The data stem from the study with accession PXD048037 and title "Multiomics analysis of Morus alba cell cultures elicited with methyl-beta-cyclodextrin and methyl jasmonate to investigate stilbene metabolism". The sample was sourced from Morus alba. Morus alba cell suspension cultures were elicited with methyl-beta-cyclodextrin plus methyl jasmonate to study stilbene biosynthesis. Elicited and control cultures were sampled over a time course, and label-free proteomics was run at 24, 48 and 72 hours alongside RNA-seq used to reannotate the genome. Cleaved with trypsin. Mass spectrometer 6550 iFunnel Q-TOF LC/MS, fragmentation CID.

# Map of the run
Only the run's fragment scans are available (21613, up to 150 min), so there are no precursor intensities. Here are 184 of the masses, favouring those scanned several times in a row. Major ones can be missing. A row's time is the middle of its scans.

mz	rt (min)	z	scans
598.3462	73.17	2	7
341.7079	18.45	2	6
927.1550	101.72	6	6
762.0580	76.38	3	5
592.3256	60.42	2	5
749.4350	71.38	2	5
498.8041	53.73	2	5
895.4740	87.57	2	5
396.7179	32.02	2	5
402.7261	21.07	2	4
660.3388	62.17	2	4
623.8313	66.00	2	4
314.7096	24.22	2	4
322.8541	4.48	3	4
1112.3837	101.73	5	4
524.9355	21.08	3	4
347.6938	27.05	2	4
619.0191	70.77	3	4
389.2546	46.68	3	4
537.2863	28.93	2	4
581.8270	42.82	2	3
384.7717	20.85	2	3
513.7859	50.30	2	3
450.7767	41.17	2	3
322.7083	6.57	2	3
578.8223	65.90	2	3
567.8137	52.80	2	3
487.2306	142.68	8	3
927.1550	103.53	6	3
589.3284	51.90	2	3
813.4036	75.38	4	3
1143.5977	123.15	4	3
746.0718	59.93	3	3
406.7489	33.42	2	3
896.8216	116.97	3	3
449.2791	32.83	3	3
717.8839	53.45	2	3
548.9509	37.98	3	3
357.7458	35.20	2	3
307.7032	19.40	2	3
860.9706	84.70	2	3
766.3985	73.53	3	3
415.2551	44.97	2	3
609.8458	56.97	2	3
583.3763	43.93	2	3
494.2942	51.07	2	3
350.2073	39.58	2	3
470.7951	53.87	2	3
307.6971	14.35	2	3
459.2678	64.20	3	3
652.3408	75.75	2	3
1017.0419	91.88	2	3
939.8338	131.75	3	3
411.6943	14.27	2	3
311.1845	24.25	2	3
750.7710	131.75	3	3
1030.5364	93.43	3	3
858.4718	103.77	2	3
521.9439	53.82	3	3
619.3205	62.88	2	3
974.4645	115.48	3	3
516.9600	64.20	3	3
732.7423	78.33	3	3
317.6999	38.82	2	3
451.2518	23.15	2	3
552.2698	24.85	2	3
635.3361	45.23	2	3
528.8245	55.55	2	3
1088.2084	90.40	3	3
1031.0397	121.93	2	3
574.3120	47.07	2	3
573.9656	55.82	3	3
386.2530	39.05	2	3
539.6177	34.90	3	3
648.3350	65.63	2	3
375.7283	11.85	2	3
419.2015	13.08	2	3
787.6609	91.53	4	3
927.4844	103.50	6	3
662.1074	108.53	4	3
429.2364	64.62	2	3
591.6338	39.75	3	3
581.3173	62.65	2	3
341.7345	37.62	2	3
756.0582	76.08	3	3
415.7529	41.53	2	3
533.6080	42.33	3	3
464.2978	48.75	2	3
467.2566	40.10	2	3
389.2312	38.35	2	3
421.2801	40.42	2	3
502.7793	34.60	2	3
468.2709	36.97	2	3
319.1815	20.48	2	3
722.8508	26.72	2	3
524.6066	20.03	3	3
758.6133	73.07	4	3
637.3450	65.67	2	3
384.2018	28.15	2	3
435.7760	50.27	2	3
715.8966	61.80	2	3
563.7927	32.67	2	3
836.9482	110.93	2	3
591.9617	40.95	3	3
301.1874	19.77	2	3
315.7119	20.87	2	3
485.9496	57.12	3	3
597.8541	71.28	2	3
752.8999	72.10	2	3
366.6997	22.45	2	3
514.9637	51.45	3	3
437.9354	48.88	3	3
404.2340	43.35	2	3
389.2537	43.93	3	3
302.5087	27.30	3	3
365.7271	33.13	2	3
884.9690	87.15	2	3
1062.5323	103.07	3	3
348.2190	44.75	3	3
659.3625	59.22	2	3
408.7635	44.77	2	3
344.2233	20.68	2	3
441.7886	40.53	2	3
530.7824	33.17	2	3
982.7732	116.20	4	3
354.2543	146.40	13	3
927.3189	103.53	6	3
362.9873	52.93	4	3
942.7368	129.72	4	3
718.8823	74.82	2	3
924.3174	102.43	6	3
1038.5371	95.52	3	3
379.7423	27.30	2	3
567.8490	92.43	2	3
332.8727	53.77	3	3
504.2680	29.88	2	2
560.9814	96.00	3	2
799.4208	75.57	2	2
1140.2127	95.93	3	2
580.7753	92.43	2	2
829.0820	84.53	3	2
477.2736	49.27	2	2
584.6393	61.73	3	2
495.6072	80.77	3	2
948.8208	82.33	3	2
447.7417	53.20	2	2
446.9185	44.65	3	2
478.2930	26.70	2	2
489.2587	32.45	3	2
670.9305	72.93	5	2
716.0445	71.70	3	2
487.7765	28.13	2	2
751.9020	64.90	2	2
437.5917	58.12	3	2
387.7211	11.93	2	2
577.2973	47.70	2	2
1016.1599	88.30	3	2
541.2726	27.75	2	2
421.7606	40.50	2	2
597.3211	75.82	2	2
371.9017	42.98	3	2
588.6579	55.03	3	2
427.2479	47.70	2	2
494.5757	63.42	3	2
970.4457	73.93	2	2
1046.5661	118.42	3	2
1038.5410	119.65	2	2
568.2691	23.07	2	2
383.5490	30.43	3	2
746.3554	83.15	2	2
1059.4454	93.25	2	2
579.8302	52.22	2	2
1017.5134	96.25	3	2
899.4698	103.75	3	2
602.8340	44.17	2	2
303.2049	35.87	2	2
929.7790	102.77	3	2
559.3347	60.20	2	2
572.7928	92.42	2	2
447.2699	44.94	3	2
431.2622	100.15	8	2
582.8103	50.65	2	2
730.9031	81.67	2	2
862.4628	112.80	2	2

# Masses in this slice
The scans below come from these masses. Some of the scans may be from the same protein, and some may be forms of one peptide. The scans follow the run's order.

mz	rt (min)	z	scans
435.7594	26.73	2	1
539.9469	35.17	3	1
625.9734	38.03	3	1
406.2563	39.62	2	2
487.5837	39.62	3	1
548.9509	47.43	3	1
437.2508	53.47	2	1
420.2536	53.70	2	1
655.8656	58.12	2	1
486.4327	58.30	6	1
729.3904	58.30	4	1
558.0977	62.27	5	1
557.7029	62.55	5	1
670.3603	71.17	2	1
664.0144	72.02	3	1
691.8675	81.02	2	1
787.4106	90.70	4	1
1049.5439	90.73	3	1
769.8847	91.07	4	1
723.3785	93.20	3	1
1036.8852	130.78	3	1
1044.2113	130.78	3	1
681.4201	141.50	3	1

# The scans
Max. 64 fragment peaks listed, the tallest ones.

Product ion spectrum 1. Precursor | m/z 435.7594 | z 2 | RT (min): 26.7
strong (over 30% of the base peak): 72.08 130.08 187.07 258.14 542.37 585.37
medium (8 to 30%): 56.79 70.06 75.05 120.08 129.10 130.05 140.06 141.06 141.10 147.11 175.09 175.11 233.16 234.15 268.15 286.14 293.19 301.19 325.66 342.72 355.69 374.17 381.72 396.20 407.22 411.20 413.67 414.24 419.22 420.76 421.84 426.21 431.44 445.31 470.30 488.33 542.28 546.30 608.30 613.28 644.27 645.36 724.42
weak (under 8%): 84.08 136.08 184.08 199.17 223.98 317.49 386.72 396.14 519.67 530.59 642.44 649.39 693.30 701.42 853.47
Ion assignments: 147.11 is y1 | 488.33 is y4 | 585.37 is y5 | 293.19 is y5^2 | 342.72 is y6^2 | 187.07 is b2 | 286.14 is b3 | 130.08 is y1-NH3 | 301.19 is y2-NH3 | 258.14 is a3 | 70.06 is immonium P | 72.08 is immonium V | 84.08 is immonium K-NH3
Candidates, best first: {"ADVPGLK[+43.0058]K": "highly likely"}
Protein: Uncharacterized protein (L484_000338, W9T1P1, Morus notabilis)

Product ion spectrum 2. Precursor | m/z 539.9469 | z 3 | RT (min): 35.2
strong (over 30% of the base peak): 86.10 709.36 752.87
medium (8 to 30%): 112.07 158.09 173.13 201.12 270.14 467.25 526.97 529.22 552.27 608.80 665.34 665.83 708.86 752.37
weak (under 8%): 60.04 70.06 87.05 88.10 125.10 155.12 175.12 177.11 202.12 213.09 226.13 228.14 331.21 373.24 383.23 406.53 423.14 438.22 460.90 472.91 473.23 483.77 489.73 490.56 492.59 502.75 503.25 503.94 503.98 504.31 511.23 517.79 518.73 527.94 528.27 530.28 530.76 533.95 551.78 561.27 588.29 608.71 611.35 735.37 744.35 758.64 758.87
Ion assignments: 331.21 is y2 | 438.22 is y7^2 | 502.75 is y8^2 | 552.27 is y9^2 | 665.83 is y11^2 | 709.36 is y12^2 | 473.23 is y12^3 | 752.87 is y13^2 | 201.12 is b2 | 158.09 is y1-NH3 | 744.35 is y13-NH3^2 | 270.14 is b3-H2O | 383.23 is b4-H2O | 173.13 is a2 | 533.95 is prec-H2O^3 | 60.04 is immonium S | 86.10 is immonium L/I | 87.05 is immonium N | 503.25 is y8^2 isotope
Candidates, best first: {"LSSINVENVESN[+0.9840]RR": "about even", "LSSINVEN[+0.9840]VESNRR": "less likely", "LSSINVENVESNRR at M+1": "less likely"}
Protein: Fructose-bisphosphate aldolase (L484_013807, W9R450, Morus notabilis)

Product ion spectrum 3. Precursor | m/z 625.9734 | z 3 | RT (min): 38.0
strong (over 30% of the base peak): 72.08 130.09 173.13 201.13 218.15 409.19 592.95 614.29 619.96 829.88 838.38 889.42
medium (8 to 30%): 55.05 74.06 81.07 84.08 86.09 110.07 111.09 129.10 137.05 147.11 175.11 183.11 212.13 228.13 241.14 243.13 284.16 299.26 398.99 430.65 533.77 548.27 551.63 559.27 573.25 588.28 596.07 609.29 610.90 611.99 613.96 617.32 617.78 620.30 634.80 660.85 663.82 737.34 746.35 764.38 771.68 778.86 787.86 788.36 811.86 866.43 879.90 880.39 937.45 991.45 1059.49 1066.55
Ion assignments: no ion series assigned
Candidates, best first: not identified

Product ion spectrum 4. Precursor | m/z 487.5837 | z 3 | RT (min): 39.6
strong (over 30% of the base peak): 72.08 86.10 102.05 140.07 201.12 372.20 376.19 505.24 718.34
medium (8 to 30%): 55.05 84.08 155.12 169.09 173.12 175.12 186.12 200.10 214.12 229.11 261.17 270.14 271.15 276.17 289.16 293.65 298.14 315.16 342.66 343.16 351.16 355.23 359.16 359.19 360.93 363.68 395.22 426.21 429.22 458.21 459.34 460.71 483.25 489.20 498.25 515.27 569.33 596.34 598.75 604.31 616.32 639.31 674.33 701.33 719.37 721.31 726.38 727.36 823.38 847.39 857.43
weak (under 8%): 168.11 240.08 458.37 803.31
Ion assignments: 175.12 is y1 | 289.16 is y2 | 376.19 is y3 | 505.24 is y4 | 604.31 is y5 | 718.34 is y6 | 847.39 is y7 | 674.33 is y12^2 | 201.12 is b2 | 515.27 is b5 | 857.43 is b8 | 271.15 is y2-H2O | 293.65 is y5-H2O^2 | 701.33 is y6-NH3 | 351.16 is y6-NH3^2 | 270.14 is b3-H2O | 498.25 is b5-NH3 | 596.34 is b6-H2O | 726.38 is b7-NH3 | 173.12 is a2 | 186.12 is int. NV-CO | 214.12 is int. NV | 315.16 is int. SIN | 343.16 is int. NVE | 72.08 is immonium V | 86.10 is immonium L/I | 102.05 is immonium E
Candidates, best first: {"LSSINVENVESNR": "almost certain"}
Protein: Fructose-bisphosphate aldolase (L484_013807, W9R450, Morus notabilis)

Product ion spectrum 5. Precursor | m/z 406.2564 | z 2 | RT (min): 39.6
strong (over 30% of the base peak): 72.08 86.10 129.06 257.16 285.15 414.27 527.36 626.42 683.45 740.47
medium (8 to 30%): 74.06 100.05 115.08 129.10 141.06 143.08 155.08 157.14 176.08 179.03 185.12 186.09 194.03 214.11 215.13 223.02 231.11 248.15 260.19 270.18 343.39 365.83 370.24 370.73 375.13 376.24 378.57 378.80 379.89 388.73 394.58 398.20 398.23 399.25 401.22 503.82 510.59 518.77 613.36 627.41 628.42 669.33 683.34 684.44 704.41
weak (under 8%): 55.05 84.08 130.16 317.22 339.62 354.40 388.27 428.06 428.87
Ion assignments: 317.22 is y3 | 414.27 is y4 | 527.36 is y5 | 626.42 is y6 | 683.45 is y7 | 740.47 is y8 | 370.73 is y8^2 | 129.06 is b2 | 186.09 is b3 | 285.15 is b4 | 129.10 is y1-H2O | 72.08 is immonium V | 84.08 is immonium K-NH3 | 86.10 is immonium L/I
Candidates, best first: {"AGGVLPGIK": "almost certain"}
Protein: Fructose-bisphosphate aldolase (L484_013807, W9R450, Morus notabilis)

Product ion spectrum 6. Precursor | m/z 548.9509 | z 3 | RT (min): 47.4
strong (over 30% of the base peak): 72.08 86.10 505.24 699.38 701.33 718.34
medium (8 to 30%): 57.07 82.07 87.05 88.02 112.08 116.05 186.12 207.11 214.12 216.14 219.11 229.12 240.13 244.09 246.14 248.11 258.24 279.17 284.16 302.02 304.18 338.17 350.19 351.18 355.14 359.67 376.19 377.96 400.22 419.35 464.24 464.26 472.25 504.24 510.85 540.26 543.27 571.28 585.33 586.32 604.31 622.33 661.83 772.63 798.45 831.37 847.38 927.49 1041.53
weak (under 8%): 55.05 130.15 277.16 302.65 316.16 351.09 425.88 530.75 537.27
Ion assignments: 376.19 is y3 | 505.24 is y4 | 604.31 is y5 | 302.65 is y5^2 | 718.34 is y6 | 359.67 is y6^2 | 847.38 is y7 | 530.75 is y9^2 | 472.25 is b4 | 585.33 is b5 | 699.38 is b6 | 350.19 is b6^2 | 798.45 is b7 | 927.49 is b8 | 1041.53 is b9 | 284.16 is b5-H2O^2 | 543.27 is prec-NH3^3 | 229.12 is int. LS[+27.9949] | 72.08 is immonium V | 86.10 is immonium L/I | 87.05 is immonium N
Candidates, best first: {"RLS[+27.9949]SINVENVESNR": "less likely", "RLSS[+27.9949]INVENVESNR": "less likely", "[+27.9949]-RLSSINVENVESNR": "less likely"}
Protein: Fructose-bisphosphate aldolase (L484_013807, W9R450, Morus notabilis)

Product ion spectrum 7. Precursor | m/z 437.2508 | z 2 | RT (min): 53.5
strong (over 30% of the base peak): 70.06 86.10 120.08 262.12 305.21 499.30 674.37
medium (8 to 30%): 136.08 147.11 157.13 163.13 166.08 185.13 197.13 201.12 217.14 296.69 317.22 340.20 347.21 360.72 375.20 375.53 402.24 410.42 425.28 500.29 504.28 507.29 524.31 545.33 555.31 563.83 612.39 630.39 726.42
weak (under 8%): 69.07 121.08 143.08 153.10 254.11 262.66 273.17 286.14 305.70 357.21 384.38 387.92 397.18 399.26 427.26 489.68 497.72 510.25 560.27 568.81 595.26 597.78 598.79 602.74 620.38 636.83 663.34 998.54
Ion assignments: 402.24 is y4 | 499.30 is y5 | 612.39 is y6 | 726.42 is y7 | 262.12 is b2 | 375.20 is b3 | 347.21 is a3 | 70.06 is immonium P | 86.10 is immonium L/I | 120.08 is immonium F
Candidates, best first: {"FNIPAGVR": "about even"}

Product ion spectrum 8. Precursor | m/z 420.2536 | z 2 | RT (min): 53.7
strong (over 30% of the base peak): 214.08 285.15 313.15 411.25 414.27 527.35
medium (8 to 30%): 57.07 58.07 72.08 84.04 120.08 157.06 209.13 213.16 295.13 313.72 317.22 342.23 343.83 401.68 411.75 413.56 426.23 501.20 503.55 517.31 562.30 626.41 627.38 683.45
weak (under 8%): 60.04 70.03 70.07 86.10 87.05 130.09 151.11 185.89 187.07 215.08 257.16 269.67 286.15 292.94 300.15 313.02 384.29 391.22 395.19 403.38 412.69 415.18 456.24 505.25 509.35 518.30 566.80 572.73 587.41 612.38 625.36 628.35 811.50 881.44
Compared with scan 5, the neutral mass is about 27.99 Da heavier. Shared peaks include that scan's y3, y4, y5, y6 and y7. Shifted by that mass: that scan's b2 to 157.06, b3 to 214.08, b4 to 313.15.
Ion assignments: 317.22 is y3 | 414.27 is y4 | 527.35 is y5 | 626.41 is y6 | 313.72 is y6^2 | 683.45 is y7 | 342.23 is y7^2 | 157.06 is b2 | 214.08 is b3 | 313.15 is b4 | 426.23 is b5 | 130.09 is y1-NH3 | 295.13 is b4-H2O | 562.30 is b7-H2O | 285.15 is a4 | 411.25 is prec-H2O^2 | 213.16 is int. VL | 70.07 is immonium P | 72.08 is immonium V | 86.10 is immonium L/I
Candidates, best first: {"[+27.9949]-AGGVLPGIK": "highly likely"}
Protein: Fructose-bisphosphate aldolase (L484_013807, W9R450, Morus notabilis)

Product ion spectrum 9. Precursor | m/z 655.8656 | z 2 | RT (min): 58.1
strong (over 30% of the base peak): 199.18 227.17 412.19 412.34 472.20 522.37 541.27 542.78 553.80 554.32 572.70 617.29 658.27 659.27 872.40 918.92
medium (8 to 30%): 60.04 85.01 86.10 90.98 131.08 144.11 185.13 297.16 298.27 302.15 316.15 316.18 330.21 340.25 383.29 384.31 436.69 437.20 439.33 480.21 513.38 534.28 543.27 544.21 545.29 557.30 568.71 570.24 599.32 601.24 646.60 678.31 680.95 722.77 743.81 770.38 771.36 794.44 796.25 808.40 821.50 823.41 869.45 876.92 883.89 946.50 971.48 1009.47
Ion assignments: 472.20 is y4 | 658.27 is y6 | 771.36 is y7 | 872.40 is y8 | 971.48 is y9 | 542.78 is y10^2 | 599.32 is y11^2 | 227.17 is b2 | 340.25 is b3 | 439.33 is b4 | 522.37 is b5-H2O | 199.18 is a2 | 86.10 is immonium L/I
Candidates, best first: {"LLLVTLGEHGCR": "almost certain"}
Protein: fructokinase (L484_003616, W9RP12, Morus notabilis)

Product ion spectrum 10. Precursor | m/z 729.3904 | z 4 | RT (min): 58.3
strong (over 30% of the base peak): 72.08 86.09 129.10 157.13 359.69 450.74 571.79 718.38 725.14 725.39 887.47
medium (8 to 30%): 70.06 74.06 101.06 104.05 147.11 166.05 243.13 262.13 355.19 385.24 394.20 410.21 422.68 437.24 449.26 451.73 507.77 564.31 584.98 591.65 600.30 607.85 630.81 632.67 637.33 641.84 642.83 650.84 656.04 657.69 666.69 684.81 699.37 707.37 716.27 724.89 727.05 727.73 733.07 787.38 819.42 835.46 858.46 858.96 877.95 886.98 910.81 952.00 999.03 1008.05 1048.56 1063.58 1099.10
Ion assignments: 718.38 is y7 | 359.69 is y7^2 | 819.42 is y8 | 410.21 is y8^2 | 630.81 is y12^2 | 858.46 is y16^2 | 886.98 is y17^2 | 591.65 is y17^3 | 1008.05 is y19^2 | 910.81 is y25^3 | 787.38 is b7 | 394.20 is b7^2 | 450.74 is b8^2 | 571.79 is b10^2 | 650.84 is b12^2 | 707.37 is b13^2 | 999.03 is b18^2 | 1048.56 is b19^2 | 699.37 is b19^3 | 1099.10 is b20^2 | 733.07 is b20^3 | 129.10 is y1-H2O | 641.84 is b12-H2O^2 | 157.13 is a2 | 724.89 is prec-H2O^4 | 725.14 is prec-NH3^4 | 243.13 is int. LE | 70.06 is immonium P | 72.08 is immonium V | 86.09 is immonium L/I | 104.05 is immonium M | 725.39 is prec-NH3^4 isotope | 858.96 is y16^2 isotope
Candidates, best first: {"ALNDHHVLLEGTLLKPNMVTPGSDSKK": "highly likely"}
Protein: a variant or close relative of Fructose-bisphosphate aldolase (L484_013807, W9R450, Morus notabilis)

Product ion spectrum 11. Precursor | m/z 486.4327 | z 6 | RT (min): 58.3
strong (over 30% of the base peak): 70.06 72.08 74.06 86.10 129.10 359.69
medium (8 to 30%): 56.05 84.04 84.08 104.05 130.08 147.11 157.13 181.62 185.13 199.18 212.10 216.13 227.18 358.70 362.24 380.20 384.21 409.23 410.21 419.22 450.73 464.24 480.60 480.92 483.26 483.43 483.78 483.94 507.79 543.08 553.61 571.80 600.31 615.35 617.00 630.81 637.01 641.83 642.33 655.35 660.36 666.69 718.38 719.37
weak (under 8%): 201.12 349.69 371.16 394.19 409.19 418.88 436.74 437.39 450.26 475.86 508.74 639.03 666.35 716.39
Ion assignments: no ion series assigned
Candidates, best first: unassigned

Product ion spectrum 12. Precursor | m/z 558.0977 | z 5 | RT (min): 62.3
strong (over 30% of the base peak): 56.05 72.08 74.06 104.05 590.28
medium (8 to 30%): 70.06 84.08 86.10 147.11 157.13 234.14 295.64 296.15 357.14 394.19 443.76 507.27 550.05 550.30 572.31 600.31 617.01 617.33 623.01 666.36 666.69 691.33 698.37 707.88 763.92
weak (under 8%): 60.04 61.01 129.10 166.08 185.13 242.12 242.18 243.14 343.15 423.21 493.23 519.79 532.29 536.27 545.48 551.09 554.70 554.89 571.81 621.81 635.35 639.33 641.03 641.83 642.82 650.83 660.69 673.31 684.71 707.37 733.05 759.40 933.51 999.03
Relative to scan 10, this peptide measures about 128.08 Da lighter. The peaks in common include scan 10's b7^2, b10^2, b12^2, b13^2 and b18^2. Shifted by that mass, divided by the ion's charge: scan 10's y7^2 to 295.64 (y6^2 here), y8 to 691.33 (y7 here).
Ion assignments: 147.11 is y1 | 74.06 is y1^2 | 234.14 is y2 | 493.23 is y5 | 590.28 is y6 | 295.64 is y6^2 | 691.33 is y7 | 185.13 is b2 | 394.19 is b7^2 | 507.27 is b9^2 | 571.81 is b10^2 | 600.31 is b11^2 | 650.83 is b12^2 | 707.37 is b13^2 | 763.92 is b14^2 | 933.51 is b17^2 | 999.03 is b18^2 | 666.36 is b18^3 | 733.05 is b20^3 | 129.10 is y1-H2O | 166.08 is y3-H2O^2 | 673.31 is y7-H2O | 621.81 is y12-H2O^2 | 641.83 is b12-H2O^2 | 698.37 is b13-H2O^2 | 157.13 is a2 | 242.18 is int. LK | 357.14 is int. PGSD | 60.04 is immonium S | 70.06 is immonium P | 72.08 is immonium V | 84.08 is immonium K-NH3 | 86.10 is immonium L/I | 104.05 is immonium M
Candidates, best first: {"ALNDHHVLLEGTLLKPNMVTPGSDSK": "almost certain"}
Protein: a variant or close relative of Fructose-bisphosphate aldolase (L484_013807, W9R450, Morus notabilis)

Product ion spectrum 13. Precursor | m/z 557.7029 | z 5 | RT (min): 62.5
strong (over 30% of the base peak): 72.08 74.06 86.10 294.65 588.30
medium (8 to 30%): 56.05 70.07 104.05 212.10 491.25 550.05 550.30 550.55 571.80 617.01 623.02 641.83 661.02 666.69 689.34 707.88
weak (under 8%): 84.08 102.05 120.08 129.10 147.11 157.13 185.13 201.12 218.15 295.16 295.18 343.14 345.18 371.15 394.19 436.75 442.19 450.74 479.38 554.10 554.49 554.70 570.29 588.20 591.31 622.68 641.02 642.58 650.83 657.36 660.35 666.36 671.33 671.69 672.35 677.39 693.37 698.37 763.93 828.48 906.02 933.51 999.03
Ion assignments: 147.11 is y1 | 74.06 is y1^2 | 218.15 is y2 | 491.25 is y5 | 588.30 is y6 | 294.65 is y6^2 | 689.34 is y7 | 345.18 is y7^2 | 591.31 is y17^3 | 185.13 is b2 | 394.19 is b7^2 | 450.74 is b8^2 | 571.80 is b10^2 | 650.83 is b12^2 | 763.93 is b14^2 | 933.51 is b17^2 | 622.68 is b17^3 | 999.03 is b18^2 | 666.36 is b18^3 | 129.10 is y1-H2O | 201.12 is y2-NH3 | 570.29 is y6-H2O | 671.33 is y7-H2O | 641.83 is b12-H2O^2 | 698.37 is b13-H2O^2 | 157.13 is a2 | 554.10 is prec-H2O^5 | 343.14 is int. PNM | 442.19 is int. PGSEA | 70.07 is immonium P | 72.08 is immonium V | 84.08 is immonium K-NH3 | 86.10 is immonium L/I | 102.05 is immonium E | 104.05 is immonium M
Candidates, best first: {"ALNDHHVLLEGTLLKPNMVTPGSEAK": "almost certain"}
Protein: Fructose-bisphosphate aldolase (L484_013807, W9R450, Morus notabilis)

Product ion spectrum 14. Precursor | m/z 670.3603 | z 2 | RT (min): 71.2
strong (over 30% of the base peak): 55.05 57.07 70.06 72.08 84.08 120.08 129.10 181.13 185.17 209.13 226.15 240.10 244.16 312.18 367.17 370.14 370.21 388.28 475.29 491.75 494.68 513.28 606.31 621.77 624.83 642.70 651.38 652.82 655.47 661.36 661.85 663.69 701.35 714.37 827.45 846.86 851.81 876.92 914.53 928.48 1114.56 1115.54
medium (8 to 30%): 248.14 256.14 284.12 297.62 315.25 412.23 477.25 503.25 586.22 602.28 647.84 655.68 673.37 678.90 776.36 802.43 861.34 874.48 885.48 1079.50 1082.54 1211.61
Ion assignments: 928.48 is y8 | 1114.56 is y9 | 1211.61 is y10 | 606.31 is y10^2 | 226.15 is b2 | 412.23 is b3 | 513.28 is b4 | 874.48 is b7 | 209.13 is b2-NH3 | 661.36 is prec-H2O^2 | 661.85 is prec-NH3^2 | 70.06 is immonium P | 84.08 is immonium K-NH3 | 120.08 is immonium F
Candidates, best first: {"KPWTLTFSFGR": "almost certain"}
Protein: a variant or close relative of Fructose-bisphosphate aldolase (L484_013807, W9R450, Morus notabilis)

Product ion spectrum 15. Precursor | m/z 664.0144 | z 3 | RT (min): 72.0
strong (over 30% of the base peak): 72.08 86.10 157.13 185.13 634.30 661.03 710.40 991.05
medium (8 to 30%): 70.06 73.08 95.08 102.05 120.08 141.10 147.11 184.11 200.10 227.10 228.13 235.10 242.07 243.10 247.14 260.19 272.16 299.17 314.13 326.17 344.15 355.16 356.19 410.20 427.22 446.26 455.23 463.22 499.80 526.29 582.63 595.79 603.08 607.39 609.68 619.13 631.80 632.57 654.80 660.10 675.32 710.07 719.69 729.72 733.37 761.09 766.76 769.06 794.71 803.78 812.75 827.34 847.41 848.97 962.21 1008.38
Ion assignments: 147.11 is y1 | 634.30 is y6 | 733.37 is y7 | 847.41 is y8 | 185.13 is b2 | 272.16 is b3 | 710.40 is b7 | 631.80 is y12-H2O^2 | 157.13 is a2 | 314.13 is int. SPE | 326.17 is int. PEV | 70.06 is immonium P | 72.08 is immonium V | 86.10 is immonium L/I | 102.05 is immonium E | 120.08 is immonium F
Candidates, best first: {"ALSPEVLQASFNVGSDVEK": "highly likely"}
Protein: 11S seed storage protein (L484_010853, W9SME0, Morus notabilis)

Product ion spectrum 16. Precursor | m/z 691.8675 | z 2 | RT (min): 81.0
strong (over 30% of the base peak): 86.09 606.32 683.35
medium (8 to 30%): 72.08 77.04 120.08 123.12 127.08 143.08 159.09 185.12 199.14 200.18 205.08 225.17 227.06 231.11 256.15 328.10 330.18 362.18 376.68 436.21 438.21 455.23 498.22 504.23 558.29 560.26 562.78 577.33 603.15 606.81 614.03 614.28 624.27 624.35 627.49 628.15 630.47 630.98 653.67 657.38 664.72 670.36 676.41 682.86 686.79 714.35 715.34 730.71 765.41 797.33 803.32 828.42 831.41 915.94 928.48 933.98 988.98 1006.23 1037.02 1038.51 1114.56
Ion assignments: no ion series assigned
Candidates, best first: no reliable match

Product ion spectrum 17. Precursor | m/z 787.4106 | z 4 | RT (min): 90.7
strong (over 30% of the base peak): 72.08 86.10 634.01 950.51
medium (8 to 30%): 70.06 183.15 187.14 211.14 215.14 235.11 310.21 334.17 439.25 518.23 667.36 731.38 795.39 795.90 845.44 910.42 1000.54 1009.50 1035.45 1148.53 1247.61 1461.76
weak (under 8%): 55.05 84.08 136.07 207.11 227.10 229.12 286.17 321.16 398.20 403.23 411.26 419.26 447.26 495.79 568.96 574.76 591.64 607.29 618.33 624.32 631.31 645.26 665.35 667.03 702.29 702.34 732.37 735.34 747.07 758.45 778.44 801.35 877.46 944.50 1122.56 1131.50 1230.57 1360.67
Ion assignments: 321.16 is y5^2 | 795.39 is y7 | 398.20 is y7^2 | 910.42 is y8 | 1009.50 is y9 | 1122.56 is y10 | 618.33 is y11^2 | 1461.76 is y13 | 731.38 is y13^2 | 795.90 is y14^2 | 845.44 is y15^2 | 950.51 is y17^2 | 634.01 is y17^3 | 667.03 is y18^3 | 235.11 is b2 | 334.17 is b3 | 447.26 is b4 | 607.29 is b5 | 735.34 is b6 | 1035.45 is b9 | 1148.53 is b10 | 1247.61 is b11 | 1131.50 is b10-NH3 | 1230.57 is b11-NH3 | 207.11 is a2 | 419.26 is a4 | 183.15 is int. PI-CO | 211.14 is int. PI | 227.10 is int. EP | 229.12 is int. VE | 310.21 is int. LVP | 439.25 is int. PIVE | 665.35 is int. PIVEPE | 667.36 is int. PEILVD | 70.06 is immonium P | 72.08 is immonium V | 84.08 is immonium K-NH3 | 86.10 is immonium L/I | 136.07 is immonium Y
Candidates, best first: {"YAVIC[+57.0215]QENGLVPIVEPEILVDGPHDIEK": "almost certain"}
Protein: Fructose-bisphosphate aldolase (L484_013807, W9R450, Morus notabilis)

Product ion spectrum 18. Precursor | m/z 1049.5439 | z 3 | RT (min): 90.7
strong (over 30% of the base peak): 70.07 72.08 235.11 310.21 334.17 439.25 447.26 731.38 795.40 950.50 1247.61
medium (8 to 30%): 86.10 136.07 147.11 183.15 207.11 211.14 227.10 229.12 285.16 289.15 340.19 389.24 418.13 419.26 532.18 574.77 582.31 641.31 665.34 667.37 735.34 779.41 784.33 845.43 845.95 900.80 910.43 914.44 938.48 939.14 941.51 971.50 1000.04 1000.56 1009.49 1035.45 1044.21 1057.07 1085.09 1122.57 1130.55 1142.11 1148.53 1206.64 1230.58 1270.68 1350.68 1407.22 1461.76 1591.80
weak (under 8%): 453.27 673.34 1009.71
The same neutral mass as scan 17, in a different charge state and at about the same time. Shared peaks include that scan's y7, y8, y9, y10, y13, y13^2, y15^2 and y17^2.
Ion assignments: 147.11 is y1 | 389.24 is y3 | 641.31 is y5 | 795.40 is y7 | 910.43 is y8 | 1009.49 is y9 | 1122.57 is y10 | 1461.76 is y13 | 731.38 is y13^2 | 845.43 is y15^2 | 950.50 is y17^2 | 1000.04 is y18^2 | 1085.09 is y20^2 | 1142.11 is y21^2 | 1206.64 is y22^2 | 1270.68 is y23^2 | 1350.68 is y24^2 | 1407.22 is y25^2 | 938.48 is y25^3 | 971.50 is y26^3 | 235.11 is b2 | 334.17 is b3 | 447.26 is b4 | 735.34 is b6 | 1035.45 is b9 | 1148.53 is b10 | 1247.61 is b11 | 941.51 is y17-H2O^2 | 1230.58 is b11-NH3 | 207.11 is a2 | 183.15 is int. PI-CO | 211.14 is int. PI | 227.10 is int. EP | 229.12 is int. VE | 285.16 is int. NGL | 310.21 is int. LVP | 340.19 is int. PEI | 418.13 is int. C[+57.0215]QE | 439.25 is int. PIVE | 453.27 is int. PEIL | 532.18 is int. C[+57.0215]QEN | 665.34 is int. PIVEPE | 70.07 is immonium P | 72.08 is immonium V | 86.10 is immonium L/I | 136.07 is immonium Y
Candidates, best first: {"YAVIC[+57.0215]QENGLVPIVEPEILVDGPHDIEK": "almost certain"}
Protein: Fructose-bisphosphate aldolase (L484_013807, W9R450, Morus notabilis)

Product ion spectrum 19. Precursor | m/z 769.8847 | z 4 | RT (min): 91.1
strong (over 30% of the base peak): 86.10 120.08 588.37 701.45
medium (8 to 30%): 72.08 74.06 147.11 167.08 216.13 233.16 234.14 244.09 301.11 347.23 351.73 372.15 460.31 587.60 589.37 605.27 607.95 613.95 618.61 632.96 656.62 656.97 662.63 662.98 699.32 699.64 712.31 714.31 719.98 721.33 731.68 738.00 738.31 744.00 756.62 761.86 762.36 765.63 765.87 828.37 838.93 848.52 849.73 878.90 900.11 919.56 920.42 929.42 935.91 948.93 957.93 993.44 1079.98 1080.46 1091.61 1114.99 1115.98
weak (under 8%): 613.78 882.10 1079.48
Ion assignments: 147.11 is y1 | 74.06 is y1^2 | 234.14 is y2 | 347.23 is y3 | 460.31 is y4 | 588.37 is y6 | 701.45 is y7 | 848.52 is y8 | 919.56 is y9 | 1091.61 is y11 | 613.78 is b11^2 | 721.33 is b13^2 | 828.37 is b15^2 | 878.90 is b16^2 | 929.42 is b17^2 | 957.93 is b18^2 | 993.44 is b19^2 | 662.63 is b19^3 | 1079.48 is b21^2 | 719.98 is b21^3 | 1114.99 is b22^2 | 216.13 is y2-H2O | 712.31 is b13-H2O^2 | 761.86 is b14-H2O^2 | 762.36 is b14-NH3^2 | 920.42 is b17-H2O^2 | 948.93 is b18-H2O^2 | 765.63 is prec-NH3^4 | 244.09 is int. AGD | 301.11 is int. GAGD | 72.08 is immonium V | 86.10 is immonium L/I | 120.08 is immonium F | 765.87 is prec-NH3^4 isotope | 1079.98 is b21^2 isotope
Candidates, best first: {"DFHGSVEAFHVNTVDTTGAGDAFIGALLSK": "almost certain"}
Protein: fructokinase (L484_003616, W9RP12, Morus notabilis)

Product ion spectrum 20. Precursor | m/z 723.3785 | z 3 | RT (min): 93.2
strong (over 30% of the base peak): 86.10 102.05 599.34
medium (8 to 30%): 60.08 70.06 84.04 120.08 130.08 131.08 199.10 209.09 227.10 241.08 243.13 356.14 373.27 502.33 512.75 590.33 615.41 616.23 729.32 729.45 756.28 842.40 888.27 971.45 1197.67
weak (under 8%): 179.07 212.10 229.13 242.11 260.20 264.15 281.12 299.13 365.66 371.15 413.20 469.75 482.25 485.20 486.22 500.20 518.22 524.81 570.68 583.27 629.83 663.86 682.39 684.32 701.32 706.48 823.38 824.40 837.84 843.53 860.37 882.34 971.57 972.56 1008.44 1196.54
Ion assignments: 260.20 is y2 | 502.33 is y4 | 615.41 is y5 | 729.45 is y6 | 971.57 is y8 | 1197.67 is y10 | 599.34 is y10^2 | 663.86 is y11^2 | 212.10 is b2 | 485.20 is b5 | 616.23 is b6 | 729.32 is b7 | 842.40 is b8 | 971.45 is b9 | 130.08 is y1-NH3 | 590.33 is y10-H2O^2 | 281.12 is b3-H2O | 824.40 is b8-H2O | 199.10 is int. EP-CO | 227.10 is int. EP | 243.13 is int. LE | 356.14 is int. EPE | 486.22 is int. EELN | 583.27 is int. PEELN | 70.06 is immonium P | 84.04 is immonium E-H2O | 86.10 is immonium L/I | 102.05 is immonium E
Candidates, best first: {"NPSADMLLEPEELNLELIK": "almost certain"}
Protein: fructokinase (L484_003616, W9RP12, Morus notabilis)

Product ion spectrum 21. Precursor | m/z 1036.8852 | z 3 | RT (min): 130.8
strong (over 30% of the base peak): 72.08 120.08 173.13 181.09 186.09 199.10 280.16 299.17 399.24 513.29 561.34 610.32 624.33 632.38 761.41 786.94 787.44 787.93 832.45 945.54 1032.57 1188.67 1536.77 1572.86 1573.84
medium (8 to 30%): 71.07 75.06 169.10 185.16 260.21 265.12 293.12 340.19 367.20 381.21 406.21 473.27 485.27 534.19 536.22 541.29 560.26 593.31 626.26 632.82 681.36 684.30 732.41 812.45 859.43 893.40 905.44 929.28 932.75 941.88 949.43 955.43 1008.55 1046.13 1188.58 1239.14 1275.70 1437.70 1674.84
Ion assignments: 561.34 is y5 | 632.38 is y6 | 761.41 is y7 | 381.21 is y7^2 | 832.45 is y8 | 945.54 is y9 | 473.27 is y9^2 | 1032.57 is y10 | 1188.67 is y12 | 1275.70 is y13 | 1572.86 is y16 | 786.94 is y16^2 | 1239.14 is y24^2 | 186.09 is b2 | 299.17 is b3 | 485.27 is b5 | 949.43 is b9 | 1437.70 is b13 | 1536.77 is b14 | 169.10 is int. AP | 72.08 is immonium V | 120.08 is immonium F | 787.44 is y16^2 isotope
Candidates, best first: {"GQIVSFGEMLIDFVPTVSGVSLAEAPGFLK": "almost certain"}
Protein: fructokinase (L484_003616, W9RP12, Morus notabilis)

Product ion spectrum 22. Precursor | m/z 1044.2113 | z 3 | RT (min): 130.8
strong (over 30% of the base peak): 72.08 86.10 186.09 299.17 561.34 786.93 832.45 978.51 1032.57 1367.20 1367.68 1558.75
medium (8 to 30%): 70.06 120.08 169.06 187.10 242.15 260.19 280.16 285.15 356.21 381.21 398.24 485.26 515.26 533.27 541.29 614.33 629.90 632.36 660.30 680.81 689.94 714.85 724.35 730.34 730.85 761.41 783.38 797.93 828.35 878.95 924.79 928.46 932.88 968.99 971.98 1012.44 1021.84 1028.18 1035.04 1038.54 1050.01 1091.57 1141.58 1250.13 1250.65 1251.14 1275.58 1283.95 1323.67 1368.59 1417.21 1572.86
Ion assignments: 561.34 is y5 | 632.36 is y6 | 761.41 is y7 | 381.21 is y7^2 | 832.45 is y8 | 1032.57 is y10 | 1572.86 is y16 | 786.93 is y16^2 | 978.51 is y19^2 | 1035.04 is y20^2 | 1091.57 is y21^2 | 1250.13 is y24^2 | 1323.67 is y25^2 | 1367.20 is y26^2 | 186.09 is b2 | 299.17 is b3 | 398.24 is b4 | 1558.75 is b14 | 169.06 is b2-NH3 | 614.33 is b6-H2O | 1038.54 is prec-NH3^3 | 541.29 is int. PTVSGV | 70.06 is immonium P | 72.08 is immonium V | 86.10 is immonium L/I | 120.08 is immonium F
Candidates, best first: {"GQIVSFGEMLIDFVPTVSGVSLAEAPGFLK with a sodium ion in place of a proton (+21.982 Da); the site is not settled": "about even"}
Protein: fructokinase (L484_003616, W9RP12, Morus notabilis), if the peptide is right

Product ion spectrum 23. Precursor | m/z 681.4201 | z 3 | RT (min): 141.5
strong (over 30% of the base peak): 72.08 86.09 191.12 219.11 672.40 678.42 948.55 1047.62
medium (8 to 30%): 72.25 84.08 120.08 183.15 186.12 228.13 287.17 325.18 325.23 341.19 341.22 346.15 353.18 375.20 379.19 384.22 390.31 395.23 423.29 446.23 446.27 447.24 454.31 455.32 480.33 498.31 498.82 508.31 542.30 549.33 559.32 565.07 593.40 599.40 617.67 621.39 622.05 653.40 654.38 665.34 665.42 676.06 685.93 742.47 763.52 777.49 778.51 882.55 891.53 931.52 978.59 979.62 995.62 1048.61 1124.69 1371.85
Ion assignments: 395.23 is y3 | 508.31 is y4 | 621.39 is y5 | 678.42 is y6 | 777.49 is y7 | 891.53 is y8 | 446.27 is y8^2 | 948.55 is y9 | 1047.62 is y10 | 685.93 is y13^2 | 742.47 is y14^2 | 219.11 is b2 | 559.32 is b5 | 672.40 is b6 | 882.55 is b8 | 995.62 is b9 | 931.52 is y9-NH3 | 542.30 is b5-NH3 | 978.59 is b9-NH3 | 191.12 is a2 | 228.13 is int. LN | 72.08 is immonium V | 86.09 is immonium L/I | 120.08 is immonium F
Candidates, best first: {"AFLNLIPLLVGNVGLIFTK": "almost certain"}
Protein: 60S acidic ribosomal protein P0 (L484_026391, W9R644, Morus notabilis)

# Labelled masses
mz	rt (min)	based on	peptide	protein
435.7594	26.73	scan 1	ADVPGLK[+43.0058]K	Uncharacterized protein (W9T1P1)
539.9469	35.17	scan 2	LSSINVENVESN[+0.9840]RR (modification uncertain)	Fructose-bisphosphate aldolase (W9R450)
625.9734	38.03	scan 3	unlabelled	-
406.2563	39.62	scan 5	AGGVLPGIK	Fructose-bisphosphate aldolase (W9R450)
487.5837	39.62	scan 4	LSSINVENVESNR	Fructose-bisphosphate aldolase (W9R450)
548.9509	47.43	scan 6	RLS[+27.9949]SINVENVESNR (site uncertain)	Fructose-bisphosphate aldolase (W9R450)
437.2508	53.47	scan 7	FNIPAGVR (uncertain)	-
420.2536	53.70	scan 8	[+27.9949]-AGGVLPGIK	Fructose-bisphosphate aldolase (W9R450)
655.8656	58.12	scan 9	LLLVTLGEHGCR	fructokinase (W9RP12)
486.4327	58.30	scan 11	unlabelled	-
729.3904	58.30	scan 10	ALNDHHVLLEGTLLKPNMVTPGSDSKK	a variant or close relative of Fructose-bisphosphate aldolase (W9R450)
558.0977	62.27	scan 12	ALNDHHVLLEGTLLKPNMVTPGSDSK	a variant or close relative of Fructose-bisphosphate aldolase (W9R450)
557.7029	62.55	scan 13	ALNDHHVLLEGTLLKPNMVTPGSEAK	Fructose-bisphosphate aldolase (W9R450)
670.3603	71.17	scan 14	KPWTLTFSFGR	a variant or close relative of Fructose-bisphosphate aldolase (W9R450)
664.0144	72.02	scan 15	ALSPEVLQASFNVGSDVEK	11S seed storage protein (W9SME0)
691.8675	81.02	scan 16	unlabelled	-
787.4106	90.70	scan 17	YAVIC[+57.0215]QENGLVPIVEPEILVDGPHDIEK	Fructose-bisphosphate aldolase (W9R450)
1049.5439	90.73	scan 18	YAVIC[+57.0215]QENGLVPIVEPEILVDGPHDIEK	Fructose-bisphosphate aldolase (W9R450)
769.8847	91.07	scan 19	DFHGSVEAFHVNTVDTTGAGDAFIGALLSK	fructokinase (W9RP12)
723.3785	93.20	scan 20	NPSADMLLEPEELNLELIK	fructokinase (W9RP12)
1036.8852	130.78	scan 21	GQIVSFGEMLIDFVPTVSGVSLAEAPGFLK	fructokinase (W9RP12)
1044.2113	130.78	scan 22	GQIVSFGEMLIDFVPTVSGVSLAEAPGFLK with a sodium ion in place of a proton (+21.982 Da); the site is not settled (only a guess)	fructokinase (W9RP12), if the peptide is right
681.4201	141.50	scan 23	AFLNLIPLLVGNVGLIFTK	60S acidic ribosomal protein P0 (W9R644)

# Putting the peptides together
- Scans 2, 4, 5, 6, 8, 10, 12, 13, 14, 17 and 18: 9 peptides of Fructose-bisphosphate aldolase (L484_013807, W9R450, Morus notabilis) or of its close relatives.
- Scans 9, 19, 20 and 21: 4 peptides of fructokinase (L484_003616, W9RP12, Morus notabilis). These scans cover residues 12-41, 118-136, 233-244 and 249-278 of its 330 residues. Scan 22 may belong here too.